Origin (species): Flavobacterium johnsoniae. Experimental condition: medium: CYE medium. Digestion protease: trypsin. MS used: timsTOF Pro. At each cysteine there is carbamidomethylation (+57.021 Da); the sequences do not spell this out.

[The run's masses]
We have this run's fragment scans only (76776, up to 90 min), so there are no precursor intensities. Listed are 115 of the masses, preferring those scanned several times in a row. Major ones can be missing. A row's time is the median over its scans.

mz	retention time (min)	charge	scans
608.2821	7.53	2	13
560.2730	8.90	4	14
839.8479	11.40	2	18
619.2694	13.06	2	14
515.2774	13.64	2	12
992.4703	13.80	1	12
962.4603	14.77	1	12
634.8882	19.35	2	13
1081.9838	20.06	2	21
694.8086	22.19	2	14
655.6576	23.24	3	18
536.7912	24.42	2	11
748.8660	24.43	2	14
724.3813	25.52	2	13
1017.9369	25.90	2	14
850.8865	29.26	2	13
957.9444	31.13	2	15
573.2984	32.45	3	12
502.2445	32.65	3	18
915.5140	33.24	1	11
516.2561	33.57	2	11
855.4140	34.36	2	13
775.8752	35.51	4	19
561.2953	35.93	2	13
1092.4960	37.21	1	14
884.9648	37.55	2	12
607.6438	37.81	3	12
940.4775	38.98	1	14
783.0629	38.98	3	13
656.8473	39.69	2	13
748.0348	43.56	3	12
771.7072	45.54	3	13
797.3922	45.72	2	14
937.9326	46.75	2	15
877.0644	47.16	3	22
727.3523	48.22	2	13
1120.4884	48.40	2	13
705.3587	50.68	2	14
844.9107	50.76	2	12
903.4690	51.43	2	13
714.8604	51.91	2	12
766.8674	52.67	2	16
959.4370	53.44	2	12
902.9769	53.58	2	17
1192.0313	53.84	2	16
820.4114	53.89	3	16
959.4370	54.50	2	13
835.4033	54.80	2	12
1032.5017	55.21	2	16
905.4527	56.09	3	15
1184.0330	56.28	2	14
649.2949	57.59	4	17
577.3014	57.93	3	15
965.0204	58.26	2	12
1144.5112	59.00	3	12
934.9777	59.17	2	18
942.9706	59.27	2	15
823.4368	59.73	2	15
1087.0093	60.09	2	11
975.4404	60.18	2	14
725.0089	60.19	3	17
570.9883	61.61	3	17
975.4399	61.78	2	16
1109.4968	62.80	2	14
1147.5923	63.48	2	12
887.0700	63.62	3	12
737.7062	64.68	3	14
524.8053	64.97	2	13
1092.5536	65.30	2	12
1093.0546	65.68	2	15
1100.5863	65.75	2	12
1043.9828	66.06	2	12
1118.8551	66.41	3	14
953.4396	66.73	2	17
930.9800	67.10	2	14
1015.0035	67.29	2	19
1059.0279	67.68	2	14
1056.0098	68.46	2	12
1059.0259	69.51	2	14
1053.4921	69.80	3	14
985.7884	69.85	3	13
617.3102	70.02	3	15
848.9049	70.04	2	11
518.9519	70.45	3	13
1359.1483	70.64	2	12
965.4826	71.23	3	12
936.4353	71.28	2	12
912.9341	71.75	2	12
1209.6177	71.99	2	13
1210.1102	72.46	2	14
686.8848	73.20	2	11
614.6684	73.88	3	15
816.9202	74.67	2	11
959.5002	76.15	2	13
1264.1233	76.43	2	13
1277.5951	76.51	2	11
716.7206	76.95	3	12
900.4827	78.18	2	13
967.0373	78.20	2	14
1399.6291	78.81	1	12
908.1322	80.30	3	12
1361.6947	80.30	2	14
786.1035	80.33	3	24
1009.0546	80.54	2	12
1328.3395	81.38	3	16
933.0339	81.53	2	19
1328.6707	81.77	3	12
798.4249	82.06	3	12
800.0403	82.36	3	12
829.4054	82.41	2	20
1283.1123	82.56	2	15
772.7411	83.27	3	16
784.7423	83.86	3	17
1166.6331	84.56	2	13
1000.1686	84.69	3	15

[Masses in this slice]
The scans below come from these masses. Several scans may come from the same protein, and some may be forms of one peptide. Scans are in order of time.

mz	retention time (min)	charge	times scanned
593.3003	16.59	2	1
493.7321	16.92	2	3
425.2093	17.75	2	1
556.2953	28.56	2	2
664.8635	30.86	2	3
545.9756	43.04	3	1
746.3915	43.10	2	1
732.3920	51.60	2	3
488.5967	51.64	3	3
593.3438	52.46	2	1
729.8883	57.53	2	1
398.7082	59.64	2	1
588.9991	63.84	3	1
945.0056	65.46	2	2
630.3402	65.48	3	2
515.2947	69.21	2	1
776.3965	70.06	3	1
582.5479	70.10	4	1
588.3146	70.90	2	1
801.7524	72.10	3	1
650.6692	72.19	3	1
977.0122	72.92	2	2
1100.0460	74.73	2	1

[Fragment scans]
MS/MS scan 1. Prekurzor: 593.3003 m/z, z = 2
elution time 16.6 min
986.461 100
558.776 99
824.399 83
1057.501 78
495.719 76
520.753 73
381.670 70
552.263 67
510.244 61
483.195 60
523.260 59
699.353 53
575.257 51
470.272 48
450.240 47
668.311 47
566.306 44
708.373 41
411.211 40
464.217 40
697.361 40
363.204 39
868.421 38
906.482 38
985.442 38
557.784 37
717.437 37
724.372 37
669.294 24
Explained peaks: y6 at 708.373, y8 at 986.461, y9++ at 557.784, b3 at 363.204, b7 at 868.421, b5-NH3 at 575.257
Candidates:
1) AKYDNYINGK, 99%
Source protein: Aldehyde dehydrogenase (Fjoh_2967, A5FFM7)

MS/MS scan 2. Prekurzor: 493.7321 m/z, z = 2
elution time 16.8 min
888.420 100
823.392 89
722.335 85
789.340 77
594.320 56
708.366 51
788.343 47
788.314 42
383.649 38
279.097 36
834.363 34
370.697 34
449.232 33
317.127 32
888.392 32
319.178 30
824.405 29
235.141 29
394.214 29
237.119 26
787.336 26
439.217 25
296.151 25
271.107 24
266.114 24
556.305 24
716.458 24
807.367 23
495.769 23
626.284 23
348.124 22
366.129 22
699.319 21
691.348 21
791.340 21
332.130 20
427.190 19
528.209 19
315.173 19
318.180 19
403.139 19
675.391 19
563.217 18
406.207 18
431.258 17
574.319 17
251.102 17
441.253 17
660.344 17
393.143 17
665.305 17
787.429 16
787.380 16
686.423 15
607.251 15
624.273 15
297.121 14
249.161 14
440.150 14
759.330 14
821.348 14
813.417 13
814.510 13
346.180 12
Explained peaks: y3 at 318.180, y4 at 431.258, y5 at 594.320, y6 at 708.366, y7 at 823.392, b2 at 279.097, b3 at 393.143, y6-NH3 at 691.348, y6-NH3++ at 346.180, a2 at 251.102
Candidates:
1) YDNYINGK, 99%
Source protein: Aldehyde dehydrogenase (Fjoh_2967, A5FFM7)

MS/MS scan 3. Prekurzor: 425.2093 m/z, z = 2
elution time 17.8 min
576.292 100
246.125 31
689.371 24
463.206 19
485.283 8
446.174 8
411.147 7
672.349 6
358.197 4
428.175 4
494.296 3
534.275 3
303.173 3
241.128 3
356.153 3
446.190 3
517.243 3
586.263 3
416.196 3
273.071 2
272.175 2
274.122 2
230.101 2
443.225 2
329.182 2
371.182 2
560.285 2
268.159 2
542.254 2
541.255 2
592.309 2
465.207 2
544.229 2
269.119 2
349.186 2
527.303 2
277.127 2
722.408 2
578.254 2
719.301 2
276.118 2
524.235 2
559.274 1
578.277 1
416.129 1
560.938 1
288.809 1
Explained peaks: y5 at 576.292, y6 at 689.371, b2 at 274.122, y5-NH3 at 559.274, y6-NH3 at 672.349, a2 at 246.125
Candidates:
1) CLQEATK, 35%
2) something unlisted, 65%
Source protein: Heme chaperone HemW (BKM63_07845, A0A1J7CMF3), if the peptide is right

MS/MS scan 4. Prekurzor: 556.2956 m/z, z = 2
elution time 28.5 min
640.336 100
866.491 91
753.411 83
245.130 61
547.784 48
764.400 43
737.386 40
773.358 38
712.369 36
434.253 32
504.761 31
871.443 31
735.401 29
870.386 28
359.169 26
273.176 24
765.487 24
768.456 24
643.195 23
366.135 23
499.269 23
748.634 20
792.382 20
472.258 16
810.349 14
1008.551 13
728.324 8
Explained peaks: y5 at 640.336, y6 at 753.411, y7 at 866.491, y8++ at 499.269, b3 at 359.169, b4 at 472.258, y6-H2O at 735.401, parent-NH3++ at 547.784, int ML at 245.130
Candidates:
1) NMLISYDKK, 99%
Source protein: Aldehyde dehydrogenase (Fjoh_2967, A5FFM7)

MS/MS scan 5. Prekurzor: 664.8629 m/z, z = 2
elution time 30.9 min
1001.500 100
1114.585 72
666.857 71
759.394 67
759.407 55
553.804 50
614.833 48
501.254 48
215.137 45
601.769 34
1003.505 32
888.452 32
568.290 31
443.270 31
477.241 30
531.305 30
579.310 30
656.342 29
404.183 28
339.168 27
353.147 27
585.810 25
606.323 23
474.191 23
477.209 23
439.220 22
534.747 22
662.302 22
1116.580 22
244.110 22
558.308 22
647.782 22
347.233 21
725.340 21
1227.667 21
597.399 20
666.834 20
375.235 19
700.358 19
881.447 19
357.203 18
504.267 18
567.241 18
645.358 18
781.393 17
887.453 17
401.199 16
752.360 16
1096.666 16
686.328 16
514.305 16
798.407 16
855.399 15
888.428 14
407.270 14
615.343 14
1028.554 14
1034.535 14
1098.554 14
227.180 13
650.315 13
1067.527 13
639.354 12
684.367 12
Explained peaks: y3 at 347.233, y5 at 531.305, y6 at 645.358, y7 at 759.394, y8 at 887.453, y9 at 1001.500, y9++ at 501.254, y10 at 1114.585, y11 at 1227.667, b2 at 215.137, b6 at 684.367, b7 at 798.407, b7-NH3 at 781.393, parent-NH3++ at 656.342
Candidates:
1) TLINQNNPSLSK, 99%
Source protein: Outer membrane protein beta-barrel domain-containing protein (Fjoh_2719, A5FGC5)

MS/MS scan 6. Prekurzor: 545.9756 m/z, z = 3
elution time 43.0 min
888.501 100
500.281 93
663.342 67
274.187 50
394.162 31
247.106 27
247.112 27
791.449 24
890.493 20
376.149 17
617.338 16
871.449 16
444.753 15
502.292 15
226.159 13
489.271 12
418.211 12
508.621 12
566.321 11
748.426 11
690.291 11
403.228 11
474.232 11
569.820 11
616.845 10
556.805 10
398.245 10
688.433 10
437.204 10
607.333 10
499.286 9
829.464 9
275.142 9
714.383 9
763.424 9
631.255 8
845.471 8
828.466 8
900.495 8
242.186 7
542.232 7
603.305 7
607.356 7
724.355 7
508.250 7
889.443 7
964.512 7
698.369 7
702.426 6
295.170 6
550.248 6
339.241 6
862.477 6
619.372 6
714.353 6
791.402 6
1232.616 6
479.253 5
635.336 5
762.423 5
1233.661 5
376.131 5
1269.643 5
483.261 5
Explained peaks: y2 at 274.187, y3 at 403.228, y4 at 500.281, y5 at 663.342, y6 at 791.449, y7 at 888.501, y7++ at 444.753, b2 at 242.186, b5 at 635.336, b6 at 748.426, b7 at 845.471, b10++ at 617.338, y4-NH3 at 483.261, y9-H2O++ at 556.805, y10-H2O++ at 607.333, b4-NH3 at 489.271, b7-NH3 at 828.466, int YTE-H2O at 376.149, int YTE at 394.162, int PKYPEV at 714.383
Candidates:
1) IKYTEIPKYPEVR, 99%
Source protein: Phenylalanine--tRNA ligase beta subunit (pheT, A5FFM8)

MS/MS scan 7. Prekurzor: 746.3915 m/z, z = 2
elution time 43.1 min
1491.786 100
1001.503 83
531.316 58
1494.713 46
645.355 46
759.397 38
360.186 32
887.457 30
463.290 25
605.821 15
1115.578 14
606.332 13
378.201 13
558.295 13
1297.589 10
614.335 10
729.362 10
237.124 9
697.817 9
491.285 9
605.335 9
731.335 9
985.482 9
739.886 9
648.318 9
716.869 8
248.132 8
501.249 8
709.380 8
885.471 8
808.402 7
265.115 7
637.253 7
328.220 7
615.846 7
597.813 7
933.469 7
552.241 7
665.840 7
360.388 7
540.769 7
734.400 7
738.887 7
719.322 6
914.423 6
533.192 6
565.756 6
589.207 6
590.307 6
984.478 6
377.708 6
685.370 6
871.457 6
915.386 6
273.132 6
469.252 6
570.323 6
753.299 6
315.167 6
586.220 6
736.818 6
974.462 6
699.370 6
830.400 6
Relative to scan 5, the neutral mass is about 163.06 Da heavier. The peaks in common include that scan's y5, y6, y7, y8, y9 and y9++. Shifted by that mass: that scan's b2 to 378.201 (b3 here).
Explained peaks: y5 at 531.316, y6 at 645.355, y7 at 759.397, y8 at 887.457, y9 at 1001.503, y9++ at 501.249, y11++ at 614.335, b2 at 265.115, b3 at 378.201, b4 at 491.285, b5 at 605.335, y9-NH3 at 984.478, y11-NH3++ at 605.821, b3-H2O at 360.186, b7-NH3 at 830.400, a2 at 237.124, a4 at 463.290, int TLI at 328.220
Candidates:
1) YTLINQNNPSLSK, 99%
Source protein: Outer membrane protein beta-barrel domain-containing protein (Fjoh_2719, A5FGC5)

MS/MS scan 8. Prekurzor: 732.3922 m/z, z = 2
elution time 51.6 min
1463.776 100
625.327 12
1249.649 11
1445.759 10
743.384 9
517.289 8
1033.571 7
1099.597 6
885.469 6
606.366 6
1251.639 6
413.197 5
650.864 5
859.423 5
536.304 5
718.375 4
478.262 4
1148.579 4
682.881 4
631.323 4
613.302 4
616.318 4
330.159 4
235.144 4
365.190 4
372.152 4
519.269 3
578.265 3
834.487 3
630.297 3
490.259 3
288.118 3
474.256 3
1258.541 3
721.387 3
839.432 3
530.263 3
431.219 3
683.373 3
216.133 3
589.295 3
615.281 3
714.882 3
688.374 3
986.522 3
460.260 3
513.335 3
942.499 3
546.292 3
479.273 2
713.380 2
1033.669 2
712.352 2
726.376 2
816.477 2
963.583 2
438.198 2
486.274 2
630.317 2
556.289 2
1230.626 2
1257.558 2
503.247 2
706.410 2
Explained peaks: y3 at 365.190, y4 at 478.262, y5 at 606.366, y6 at 721.387, y7 at 834.487, y9 at 1033.571, y9++ at 517.289, y10 at 1148.579, y11 at 1249.649, y11++ at 625.327, b4 at 431.219, b6 at 630.317, b7 at 743.384, b9 at 986.522, b10 at 1099.597, b11 at 1230.626, y2-H2O at 216.133, y4-H2O at 460.260, y7-H2O at 816.477, y11-H2O++ at 616.318, b4-H2O at 413.197, b7-NH3 at 726.376, parent at 1463.776, int TDA at 288.118
Candidates:
1) TLTDAQIDKIMSK, 99%
Source protein: Phenylalanine--tRNA ligase beta subunit (pheT, A5FFM8)

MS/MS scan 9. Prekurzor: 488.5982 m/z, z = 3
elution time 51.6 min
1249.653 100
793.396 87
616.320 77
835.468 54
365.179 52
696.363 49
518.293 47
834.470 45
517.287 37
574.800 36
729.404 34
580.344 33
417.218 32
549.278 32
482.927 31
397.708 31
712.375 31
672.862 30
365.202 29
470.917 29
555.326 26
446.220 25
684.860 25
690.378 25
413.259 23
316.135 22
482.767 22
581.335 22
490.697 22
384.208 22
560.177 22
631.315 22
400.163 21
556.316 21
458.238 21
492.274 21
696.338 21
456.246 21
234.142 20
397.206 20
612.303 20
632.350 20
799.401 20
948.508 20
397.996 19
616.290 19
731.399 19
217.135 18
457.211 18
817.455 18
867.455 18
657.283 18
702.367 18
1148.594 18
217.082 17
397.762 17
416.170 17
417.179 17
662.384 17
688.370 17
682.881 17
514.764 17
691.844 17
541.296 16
The same neutral mass as scan 8, at another charge and at about the same time. Recurring here: that scan's y7, y9++, y10 and y11.
Explained peaks: y2 at 234.142, y3 at 365.179, y7 at 834.470, y9++ at 517.287, y10 at 1148.594, y10++ at 574.800, y11 at 1249.653, y11+++ at 417.218, y7-NH3 at 817.455, y11-H2O++ at 616.320, y12-H2O++ at 672.862, b6-H2O at 612.303, b10-H2O++ at 541.296, parent-NH3+++ at 482.927
Candidates:
1) TLTDAQIDKIMSK, 99%
Source protein: Phenylalanine--tRNA ligase beta subunit (pheT, A5FFM8)

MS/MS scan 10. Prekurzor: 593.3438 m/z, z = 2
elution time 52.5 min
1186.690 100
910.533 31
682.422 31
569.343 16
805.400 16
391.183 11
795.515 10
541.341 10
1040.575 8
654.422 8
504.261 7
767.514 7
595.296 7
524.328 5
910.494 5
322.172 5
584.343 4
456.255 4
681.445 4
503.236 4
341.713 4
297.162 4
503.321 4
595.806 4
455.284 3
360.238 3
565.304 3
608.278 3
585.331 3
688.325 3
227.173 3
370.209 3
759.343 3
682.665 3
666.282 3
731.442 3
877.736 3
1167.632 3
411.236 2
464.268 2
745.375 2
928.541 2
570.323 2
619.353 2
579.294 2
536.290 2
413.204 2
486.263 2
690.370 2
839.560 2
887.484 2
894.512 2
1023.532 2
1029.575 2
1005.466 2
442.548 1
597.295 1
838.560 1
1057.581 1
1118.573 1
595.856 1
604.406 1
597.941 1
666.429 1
Explained peaks: y3 at 391.183, y4 at 504.261, y9 at 1029.575, b4 at 456.255, b5 at 569.343, b6 at 682.422, b6++ at 341.713, b7 at 795.515, b8 at 910.533, y4-H2O at 486.263, a5 at 541.341, a7 at 767.514, parent-H2O++ at 584.343, int LLID at 455.284
Candidates:
1) RDLALLIDEK, 98%
Source protein: Phenylalanine--tRNA ligase beta subunit (pheT, A5FFM8)

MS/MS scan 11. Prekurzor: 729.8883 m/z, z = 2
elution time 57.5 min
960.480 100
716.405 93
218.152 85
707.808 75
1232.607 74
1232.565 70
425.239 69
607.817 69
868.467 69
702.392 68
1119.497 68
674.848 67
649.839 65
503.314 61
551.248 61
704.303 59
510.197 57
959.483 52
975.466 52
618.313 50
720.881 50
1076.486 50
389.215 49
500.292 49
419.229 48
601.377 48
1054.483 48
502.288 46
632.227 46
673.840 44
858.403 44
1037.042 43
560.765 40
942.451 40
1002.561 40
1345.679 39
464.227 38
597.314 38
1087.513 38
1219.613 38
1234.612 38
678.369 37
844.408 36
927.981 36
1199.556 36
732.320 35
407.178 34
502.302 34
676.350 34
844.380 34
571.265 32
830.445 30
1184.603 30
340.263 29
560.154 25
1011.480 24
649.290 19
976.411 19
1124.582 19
Explained peaks: y3 at 389.215, y4 at 502.302, y5 at 601.377, y7 at 830.445, y8 at 959.483, y9 at 1119.497, y10 at 1232.607, y11 at 1345.679, b3 at 340.263, b4 at 500.292, b7 at 858.403, b10 at 1184.603, y8-NH3 at 942.451, y9-H2O++ at 551.248, parent-H2O++ at 720.881
Candidates:
1) ILLCEDNVLNQK, 98%
Source protein: Sensory/regulatory protein RpfC (Fjoh_3925, A5FCZ0)

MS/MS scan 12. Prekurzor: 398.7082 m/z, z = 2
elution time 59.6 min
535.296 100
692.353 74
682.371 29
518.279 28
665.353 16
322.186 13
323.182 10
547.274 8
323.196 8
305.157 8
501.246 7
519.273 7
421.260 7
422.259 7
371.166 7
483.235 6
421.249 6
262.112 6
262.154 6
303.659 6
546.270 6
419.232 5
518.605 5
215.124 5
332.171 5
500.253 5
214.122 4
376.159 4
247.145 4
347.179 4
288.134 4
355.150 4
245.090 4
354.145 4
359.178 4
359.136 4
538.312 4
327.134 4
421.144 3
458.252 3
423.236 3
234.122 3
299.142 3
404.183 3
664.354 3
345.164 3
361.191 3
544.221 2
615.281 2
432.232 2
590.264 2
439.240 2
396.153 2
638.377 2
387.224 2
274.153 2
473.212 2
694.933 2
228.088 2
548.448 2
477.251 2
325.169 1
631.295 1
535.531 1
Explained peaks: y2 at 322.186, y3 at 421.260, y4 at 535.296, y5 at 682.371, b4 at 376.159, y2-NH3 at 305.157, y4-NH3 at 518.279, b4-NH3 at 359.136, a3 at 234.122
Candidates:
1) GGFNVRF, 95%
Source protein: Sensory/regulatory protein RpfC (Fjoh_3925, A5FCZ0)

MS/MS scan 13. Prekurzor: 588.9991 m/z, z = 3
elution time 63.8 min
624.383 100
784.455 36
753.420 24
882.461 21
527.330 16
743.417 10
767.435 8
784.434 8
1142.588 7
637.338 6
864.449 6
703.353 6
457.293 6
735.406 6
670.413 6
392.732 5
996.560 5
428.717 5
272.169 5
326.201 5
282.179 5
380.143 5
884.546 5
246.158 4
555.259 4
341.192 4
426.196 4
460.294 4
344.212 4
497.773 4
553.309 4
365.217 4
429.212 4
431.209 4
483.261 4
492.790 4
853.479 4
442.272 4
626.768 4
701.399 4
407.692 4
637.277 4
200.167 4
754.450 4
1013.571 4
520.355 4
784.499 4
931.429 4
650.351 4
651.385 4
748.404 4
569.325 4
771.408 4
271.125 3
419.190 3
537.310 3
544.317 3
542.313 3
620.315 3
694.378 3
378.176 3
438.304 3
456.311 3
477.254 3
Explained peaks: y2 at 272.169, y5 at 527.330, y6 at 624.383, y7 at 753.420, y8 at 882.461, b4 at 456.311, b6 at 670.413, b7 at 784.455, b7++ at 392.732, b8++ at 442.272, y7-H2O at 735.406, y8-H2O at 864.449, b4-H2O at 438.304, b7-NH3 at 767.435, b9-H2O++ at 497.773, int PAL at 282.179
Candidates:
1) TLKIDVNVEEPALAPR, 99%
Source protein: Phenylalanine--tRNA ligase beta subunit (pheT, A5FFM8)

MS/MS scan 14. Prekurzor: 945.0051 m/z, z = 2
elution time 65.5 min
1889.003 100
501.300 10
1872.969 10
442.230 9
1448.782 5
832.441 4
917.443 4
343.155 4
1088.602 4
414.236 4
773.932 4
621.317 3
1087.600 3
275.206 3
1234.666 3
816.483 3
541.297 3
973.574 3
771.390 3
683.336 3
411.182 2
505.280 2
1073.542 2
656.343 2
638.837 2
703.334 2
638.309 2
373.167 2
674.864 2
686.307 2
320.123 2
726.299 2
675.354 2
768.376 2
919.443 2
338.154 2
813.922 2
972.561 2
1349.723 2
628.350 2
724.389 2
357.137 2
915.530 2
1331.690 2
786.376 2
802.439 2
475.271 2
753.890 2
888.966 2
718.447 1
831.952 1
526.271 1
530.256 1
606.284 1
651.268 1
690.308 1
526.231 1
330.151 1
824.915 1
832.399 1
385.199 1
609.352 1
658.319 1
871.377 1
Explained peaks: y2 at 275.206, y4 at 501.300, y7 at 816.483, y9 at 972.561, y10 at 1087.600, y11 at 1234.666, y12++ at 674.864, y13++ at 724.389, y14++ at 773.932, b3 at 343.155, b4 at 442.230, b5 at 541.297, b8 at 917.443, b10 at 1073.542, y12-NH3 at 1331.690, b6-NH3 at 638.309, a4 at 414.236, parent at 1889.003, int FDG at 320.123, y10 iso1 at 1088.602
Candidates:
1) LNDVVNFDGVTLTPEKK, 99%
Source protein: Ribosomal large subunit pseudouridine synthase B (SAMN05444388_101561, A0A1M5GUI8)

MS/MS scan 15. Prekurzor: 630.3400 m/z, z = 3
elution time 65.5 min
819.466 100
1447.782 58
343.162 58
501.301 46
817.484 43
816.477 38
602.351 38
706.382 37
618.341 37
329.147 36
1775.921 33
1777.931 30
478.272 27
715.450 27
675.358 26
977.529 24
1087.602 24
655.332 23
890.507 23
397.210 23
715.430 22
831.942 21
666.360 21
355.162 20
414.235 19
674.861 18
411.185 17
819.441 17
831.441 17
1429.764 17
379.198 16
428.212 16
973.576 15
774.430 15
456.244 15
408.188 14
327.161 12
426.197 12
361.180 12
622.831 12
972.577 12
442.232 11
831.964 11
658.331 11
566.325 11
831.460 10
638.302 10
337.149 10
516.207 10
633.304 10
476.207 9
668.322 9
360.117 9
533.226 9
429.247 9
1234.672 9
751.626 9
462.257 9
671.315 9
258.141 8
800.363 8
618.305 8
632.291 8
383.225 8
The same neutral mass as scan 14, at another charge and at about the same time. Recurring here: scan 14's b3, b4, y4, y7, y9, y10, y11 and y12++.
Explained peaks: y4 at 501.301, y5 at 602.351, y6 at 715.430, y7 at 816.477, y9 at 972.577, y10 at 1087.602, y11 at 1234.672, y12++ at 674.861, y13 at 1447.782, y15++ at 831.441, y16 at 1775.921, b3 at 343.162, b4 at 442.232, y9-NH3++ at 478.272, y13-H2O at 1429.764, a4 at 414.235, int NDV at 329.147, int NDVV at 428.212, int TPEK at 456.244, y12++ iso1 at 675.358, y15++ iso1 at 831.942
Candidates:
1) LNDVVNFDGVTLTPEKK, 99%
Source protein: Ribosomal large subunit pseudouridine synthase B (SAMN05444388_101561, A0A1M5GUI8)

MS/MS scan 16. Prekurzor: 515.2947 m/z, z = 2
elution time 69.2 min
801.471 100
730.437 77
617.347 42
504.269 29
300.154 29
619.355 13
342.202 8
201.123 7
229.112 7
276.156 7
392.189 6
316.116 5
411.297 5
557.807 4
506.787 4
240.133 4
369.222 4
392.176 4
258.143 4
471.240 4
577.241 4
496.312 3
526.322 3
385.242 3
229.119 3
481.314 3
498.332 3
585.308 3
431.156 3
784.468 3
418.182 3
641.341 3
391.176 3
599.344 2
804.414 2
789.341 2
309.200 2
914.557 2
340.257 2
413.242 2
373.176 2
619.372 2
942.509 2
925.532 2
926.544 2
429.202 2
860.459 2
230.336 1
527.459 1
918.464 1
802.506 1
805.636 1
Relative to scan 10, the neutral mass is about 156.10 Da lighter. The peaks in common include scan 10's y3 and y4. Moved by the same mass: that scan's b4 to 300.154 (b3 here), b5 to 413.242 (b4 here), b6 to 526.322 (b5 here).
Explained peaks: y2 at 276.156, y3 at 391.176, y4 at 504.269, y5 at 617.347, y6 at 730.437, y7 at 801.471, y8 at 914.557, b2 at 229.119, b3 at 300.154, b4 at 413.242, b5 at 526.322, y2-H2O at 258.143, y3-H2O at 373.176, y5-H2O at 599.344, a2 at 201.123, a4 at 385.242, a5 at 498.332, parent-NH3++ at 506.787, int LID at 342.202, int LALL at 411.297
Candidates:
1) DLALLIDEK, 99%
Source protein: Phenylalanine--tRNA ligase beta subunit (pheT, A5FFM8)

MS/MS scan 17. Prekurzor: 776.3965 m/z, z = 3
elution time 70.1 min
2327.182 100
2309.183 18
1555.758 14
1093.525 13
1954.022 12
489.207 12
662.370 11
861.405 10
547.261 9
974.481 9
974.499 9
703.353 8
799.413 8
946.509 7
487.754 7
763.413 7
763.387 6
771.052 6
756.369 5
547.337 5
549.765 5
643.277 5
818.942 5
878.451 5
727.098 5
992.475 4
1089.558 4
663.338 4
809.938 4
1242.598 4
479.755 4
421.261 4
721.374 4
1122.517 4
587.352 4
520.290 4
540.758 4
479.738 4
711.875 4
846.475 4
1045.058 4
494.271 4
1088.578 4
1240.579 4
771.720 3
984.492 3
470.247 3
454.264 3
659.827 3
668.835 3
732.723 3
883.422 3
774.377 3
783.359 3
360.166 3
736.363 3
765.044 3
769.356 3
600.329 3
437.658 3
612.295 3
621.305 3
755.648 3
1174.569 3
Explained peaks: y4 at 547.337, y5 at 662.370, y6 at 763.413, y7 at 878.451, y8 at 992.475, y9 at 1093.525, y9++ at 547.261, y10 at 1240.579, y14++ at 818.942, b4 at 489.207, b8 at 861.405, b9 at 974.499, b9++ at 487.754, y8-H2O at 974.481, y10-NH3++ at 612.295, y11-NH3++ at 668.835, y14-H2O++ at 809.938, y19-H2O++ at 1089.558, b12-NH3++ at 659.827, b14-NH3++ at 774.377
Candidates:
1) MDKNTTGLLLFTNDTDMIRK, 99%
Source protein: Ribosomal large subunit pseudouridine synthase B (SAMN05444388_101561, A0A1M5GUI8)

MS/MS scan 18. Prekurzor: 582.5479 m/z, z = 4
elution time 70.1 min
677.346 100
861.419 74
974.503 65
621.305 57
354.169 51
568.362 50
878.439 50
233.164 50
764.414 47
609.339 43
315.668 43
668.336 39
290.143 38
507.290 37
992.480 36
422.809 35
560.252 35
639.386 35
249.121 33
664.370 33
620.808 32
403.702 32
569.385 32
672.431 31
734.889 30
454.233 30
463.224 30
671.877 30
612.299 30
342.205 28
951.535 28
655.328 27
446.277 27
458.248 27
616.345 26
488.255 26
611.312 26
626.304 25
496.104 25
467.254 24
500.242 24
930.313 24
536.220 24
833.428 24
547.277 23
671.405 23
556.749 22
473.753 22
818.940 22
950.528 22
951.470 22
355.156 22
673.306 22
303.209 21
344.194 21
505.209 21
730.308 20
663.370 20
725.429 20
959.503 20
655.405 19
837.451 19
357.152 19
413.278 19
The same neutral mass as scan 17, at another charge and at about the same time. Recurring here: that scan's b8, b9, y7, y8 and y14++.
Explained peaks: y2 at 303.209, y7 at 878.439, y8 at 992.480, y9++ at 547.277, y10++ at 620.808, y11++ at 677.346, y14++ at 818.940, b8 at 861.419, b9 at 974.503, b15++ at 833.428, y10-NH3++ at 612.299, y11-H2O++ at 668.336, b6-H2O at 673.306, b7-H2O at 730.308, int KNT at 344.194
Candidates:
1) MDKNTTGLLLFTNDTDMIRK, 90%
Source protein: Ribosomal large subunit pseudouridine synthase B (SAMN05444388_101561, A0A1M5GUI8)

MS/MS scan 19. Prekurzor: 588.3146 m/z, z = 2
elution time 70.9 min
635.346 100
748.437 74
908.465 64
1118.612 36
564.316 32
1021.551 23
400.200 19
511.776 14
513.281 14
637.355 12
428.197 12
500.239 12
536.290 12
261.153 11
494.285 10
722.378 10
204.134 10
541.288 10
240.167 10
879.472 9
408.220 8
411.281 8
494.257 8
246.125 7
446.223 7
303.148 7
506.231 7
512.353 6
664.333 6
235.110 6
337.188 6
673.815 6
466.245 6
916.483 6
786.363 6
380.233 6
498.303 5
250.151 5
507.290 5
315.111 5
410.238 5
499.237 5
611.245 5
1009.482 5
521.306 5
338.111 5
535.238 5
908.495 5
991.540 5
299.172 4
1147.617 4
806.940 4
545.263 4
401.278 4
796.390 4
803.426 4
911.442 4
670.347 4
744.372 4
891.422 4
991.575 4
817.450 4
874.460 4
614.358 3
Explained peaks: y2 at 204.134, y3 at 261.153, y4 at 408.220, y5 at 507.290, y6 at 564.316, y7 at 635.346, y8 at 748.437, y9 at 908.465, y10 at 1021.551, y11 at 1118.612, b4 at 428.197, b5 at 541.288, y9-NH3 at 891.422, y9-NH3++ at 446.223, b3-H2O at 250.151, a3 at 240.167, a4 at 400.200
Candidates:
1) GPLCIAGVFGGK, 99%
Source protein: Phenylalanine--tRNA ligase beta subunit (pheT, A5FFM8)

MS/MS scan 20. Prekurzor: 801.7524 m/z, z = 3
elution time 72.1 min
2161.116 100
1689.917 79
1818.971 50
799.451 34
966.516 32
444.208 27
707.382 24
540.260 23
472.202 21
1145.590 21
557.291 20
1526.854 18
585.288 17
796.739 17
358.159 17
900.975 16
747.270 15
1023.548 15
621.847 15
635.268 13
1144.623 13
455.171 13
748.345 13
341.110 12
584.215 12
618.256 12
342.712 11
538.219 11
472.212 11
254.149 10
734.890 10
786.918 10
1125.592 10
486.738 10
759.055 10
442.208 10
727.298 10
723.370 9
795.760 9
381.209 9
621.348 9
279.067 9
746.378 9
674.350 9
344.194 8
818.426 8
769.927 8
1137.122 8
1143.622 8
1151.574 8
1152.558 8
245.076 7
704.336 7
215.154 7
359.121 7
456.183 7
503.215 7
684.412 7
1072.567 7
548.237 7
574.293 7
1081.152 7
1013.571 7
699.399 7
Explained peaks: y6 at 684.412, y6++ at 342.712, y7 at 799.451, y9 at 1013.571, y11++ at 621.348, y13++ at 707.382, y14 at 1526.854, y15 at 1689.917, y16 at 1818.971, y17++ at 966.516, y18++ at 1023.548, y19 at 2161.116, y20++ at 1145.590, b3 at 358.159, b4 at 472.202, b5 at 585.288, y10-NH3 at 1125.592, y16-H2O++ at 900.975, y19-NH3++ at 1072.567, b4-NH3 at 455.171, a4 at 444.208, a5 at 557.291, parent-H2O+++ at 795.760, int ED at 245.076, int EDN-H2O at 341.110, int EDN at 359.121
Candidates:
1) IEDNLEYIATVETIDNGKPIR, 99%
Source protein: Aldehyde dehydrogenase (Fjoh_2967, A5FFM7)

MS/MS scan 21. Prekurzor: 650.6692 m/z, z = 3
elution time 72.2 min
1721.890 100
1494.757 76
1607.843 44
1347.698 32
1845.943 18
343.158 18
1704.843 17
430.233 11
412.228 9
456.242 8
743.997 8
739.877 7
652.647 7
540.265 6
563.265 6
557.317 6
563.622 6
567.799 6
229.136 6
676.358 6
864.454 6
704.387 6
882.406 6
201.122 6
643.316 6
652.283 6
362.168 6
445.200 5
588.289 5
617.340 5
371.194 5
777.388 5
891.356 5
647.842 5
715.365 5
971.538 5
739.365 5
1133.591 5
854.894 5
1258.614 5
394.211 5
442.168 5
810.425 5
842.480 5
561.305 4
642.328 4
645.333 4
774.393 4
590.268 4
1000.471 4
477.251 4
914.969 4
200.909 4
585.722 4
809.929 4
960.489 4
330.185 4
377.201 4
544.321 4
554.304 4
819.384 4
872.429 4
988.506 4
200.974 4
Explained peaks: y4 at 430.233, y8 at 842.480, y10 at 1133.591, y12 at 1347.698, y13 at 1494.757, y14 at 1607.843, y15 at 1721.890, b3 at 343.158, b4 at 456.242, y9-NH3++ at 477.251, y13-NH3++ at 739.365, y15-NH3 at 1704.843, a2 at 201.122
Candidates:
1) DINLFDVYQGNKLPEGK, 90%
Source protein: Phenylalanine--tRNA ligase beta subunit (pheT, A5FFM8)

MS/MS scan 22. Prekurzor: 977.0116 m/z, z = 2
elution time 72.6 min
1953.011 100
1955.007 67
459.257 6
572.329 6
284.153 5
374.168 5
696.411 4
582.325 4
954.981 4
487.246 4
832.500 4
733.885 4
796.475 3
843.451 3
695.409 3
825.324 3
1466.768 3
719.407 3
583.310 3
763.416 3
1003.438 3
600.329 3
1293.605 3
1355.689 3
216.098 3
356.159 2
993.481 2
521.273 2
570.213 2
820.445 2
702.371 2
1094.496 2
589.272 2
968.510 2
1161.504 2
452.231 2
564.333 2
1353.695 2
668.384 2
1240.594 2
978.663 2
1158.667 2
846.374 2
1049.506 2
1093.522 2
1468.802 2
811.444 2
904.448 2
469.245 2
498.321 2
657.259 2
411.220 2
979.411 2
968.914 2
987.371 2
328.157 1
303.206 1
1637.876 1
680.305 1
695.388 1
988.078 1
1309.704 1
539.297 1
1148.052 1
Relative to scan 17, the neutral mass is about 374.16 Da lighter. Shared peaks include that scan's y6, y9 and y10. Shifted by that mass: that scan's b8 to 487.246 (b5 here), b9 to 600.329 (b6 here).
Explained peaks: y6 at 763.416, y9 at 1093.522, y10 at 1240.594, y11 at 1353.695, y12 at 1466.768, y12++ at 733.885, b2 at 216.098, b4 at 374.168, b5 at 487.246, b6 at 600.329, b4-H2O at 356.159, b5-H2O at 469.245, b6-H2O at 582.325, b6-NH3 at 583.310, b7-H2O at 695.409, b8-NH3 at 843.451, a5 at 459.257, parent-NH3++ at 968.510, parent at 1953.011
Candidates:
1) NTTGLLLFTNDTDMIRK, 90%
Source protein: Ribosomal large subunit pseudouridine synthase B (SAMN05444388_101561, A0A1M5GUI8)

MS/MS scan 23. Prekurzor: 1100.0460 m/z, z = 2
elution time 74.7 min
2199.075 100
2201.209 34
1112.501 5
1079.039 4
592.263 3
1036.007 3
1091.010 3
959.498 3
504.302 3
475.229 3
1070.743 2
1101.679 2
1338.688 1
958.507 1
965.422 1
Explained peaks: y8 at 965.422, y9 at 1112.501, y11 at 1338.688, parent at 2199.075
Candidates:
1) MDKNTTGLLLFTNDTDMIR, 60%
2) something unlisted, 40%
Source protein: Ribosomal large subunit pseudouridine synthase B (SAMN05444388_101561, A0A1M5GUI8), if the peptide is right

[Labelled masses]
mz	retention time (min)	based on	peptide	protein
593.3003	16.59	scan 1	AKYDNYINGK	Aldehyde dehydrogenase (A5FFM7)
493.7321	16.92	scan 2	YDNYINGK	Aldehyde dehydrogenase (A5FFM7)
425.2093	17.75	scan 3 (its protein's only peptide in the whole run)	CLQEATK (only a guess)	Heme chaperone HemW (A0A1J7CMF3), if the peptide is right (rests on one peptide)
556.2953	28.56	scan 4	NMLISYDKK	Aldehyde dehydrogenase (A5FFM7)
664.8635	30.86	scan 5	TLINQNNPSLSK	Outer membrane protein beta-barrel domain-containing protein (A5FGC5)
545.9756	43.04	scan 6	IKYTEIPKYPEVR	pheT
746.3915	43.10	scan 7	YTLINQNNPSLSK	Outer membrane protein beta-barrel domain-containing protein (A5FGC5)
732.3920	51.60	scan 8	TLTDAQIDKIMSK	pheT
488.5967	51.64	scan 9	TLTDAQIDKIMSK	pheT
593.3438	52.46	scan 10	RDLALLIDEK	pheT
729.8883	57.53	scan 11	ILLCEDNVLNQK	Sensory/regulatory protein RpfC (A5FCZ0)
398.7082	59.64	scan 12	GGFNVRF	Sensory/regulatory protein RpfC (A5FCZ0)
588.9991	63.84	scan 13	TLKIDVNVEEPALAPR	pheT
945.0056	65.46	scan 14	LNDVVNFDGVTLTPEKK	Ribosomal large subunit pseudouridine synthase B (A0A1M5GUI8)
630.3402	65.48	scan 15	LNDVVNFDGVTLTPEKK	Ribosomal large subunit pseudouridine synthase B (A0A1M5GUI8)
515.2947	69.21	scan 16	DLALLIDEK	pheT
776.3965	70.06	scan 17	MDKNTTGLLLFTNDTDMIRK	Ribosomal large subunit pseudouridine synthase B (A0A1M5GUI8)
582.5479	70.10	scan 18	MDKNTTGLLLFTNDTDMIRK	Ribosomal large subunit pseudouridine synthase B (A0A1M5GUI8)
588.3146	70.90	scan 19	GPLCIAGVFGGK	pheT
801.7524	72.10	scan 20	IEDNLEYIATVETIDNGKPIR	Aldehyde dehydrogenase (A5FFM7)
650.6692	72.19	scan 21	DINLFDVYQGNKLPEGK	pheT
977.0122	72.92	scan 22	NTTGLLLFTNDTDMIRK	Ribosomal large subunit pseudouridine synthase B (A0A1M5GUI8)
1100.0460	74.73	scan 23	MDKNTTGLLLFTNDTDMIR (uncertain)	Ribosomal large subunit pseudouridine synthase B (A0A1M5GUI8), if the peptide is right

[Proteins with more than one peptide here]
- Scans 1, 2, 4 and 20: 4 peptides of Aldehyde dehydrogenase (Fjoh_2967, A5FFM7). These scans cover residues 12-21, 86-106 and 488-496 of its 501 residues.
- Scans 5 and 7: 2 peptides of Outer membrane protein beta-barrel domain-containing protein (Fjoh_2719, A5FGC5). These scans cover residues 130-142 of its 218 residues.
- Scans 6, 8, 9, 10, 13, 16, 19 and 21: 7 peptides of Phenylalanine--tRNA ligase beta subunit (pheT, A5FFM8). These scans cover residues 214-229, 322-333, 707-729, 749-765 and 780-792 of its 806 residues.
- Scans 11 and 12: 2 peptides of Sensory/regulatory protein RpfC (Fjoh_3925, A5FCZ0). These scans cover residues 108-114 and 430-441 of its 662 residues.
- Scans 14, 15, 17, 18 and 22: 3 peptides of Ribosomal large subunit pseudouridine synthase B (SAMN05444388_101561, A0A1M5GUI8). These scans cover residues 112-128 and 170-189 of its 302 residues. Scan 23 may belong here too.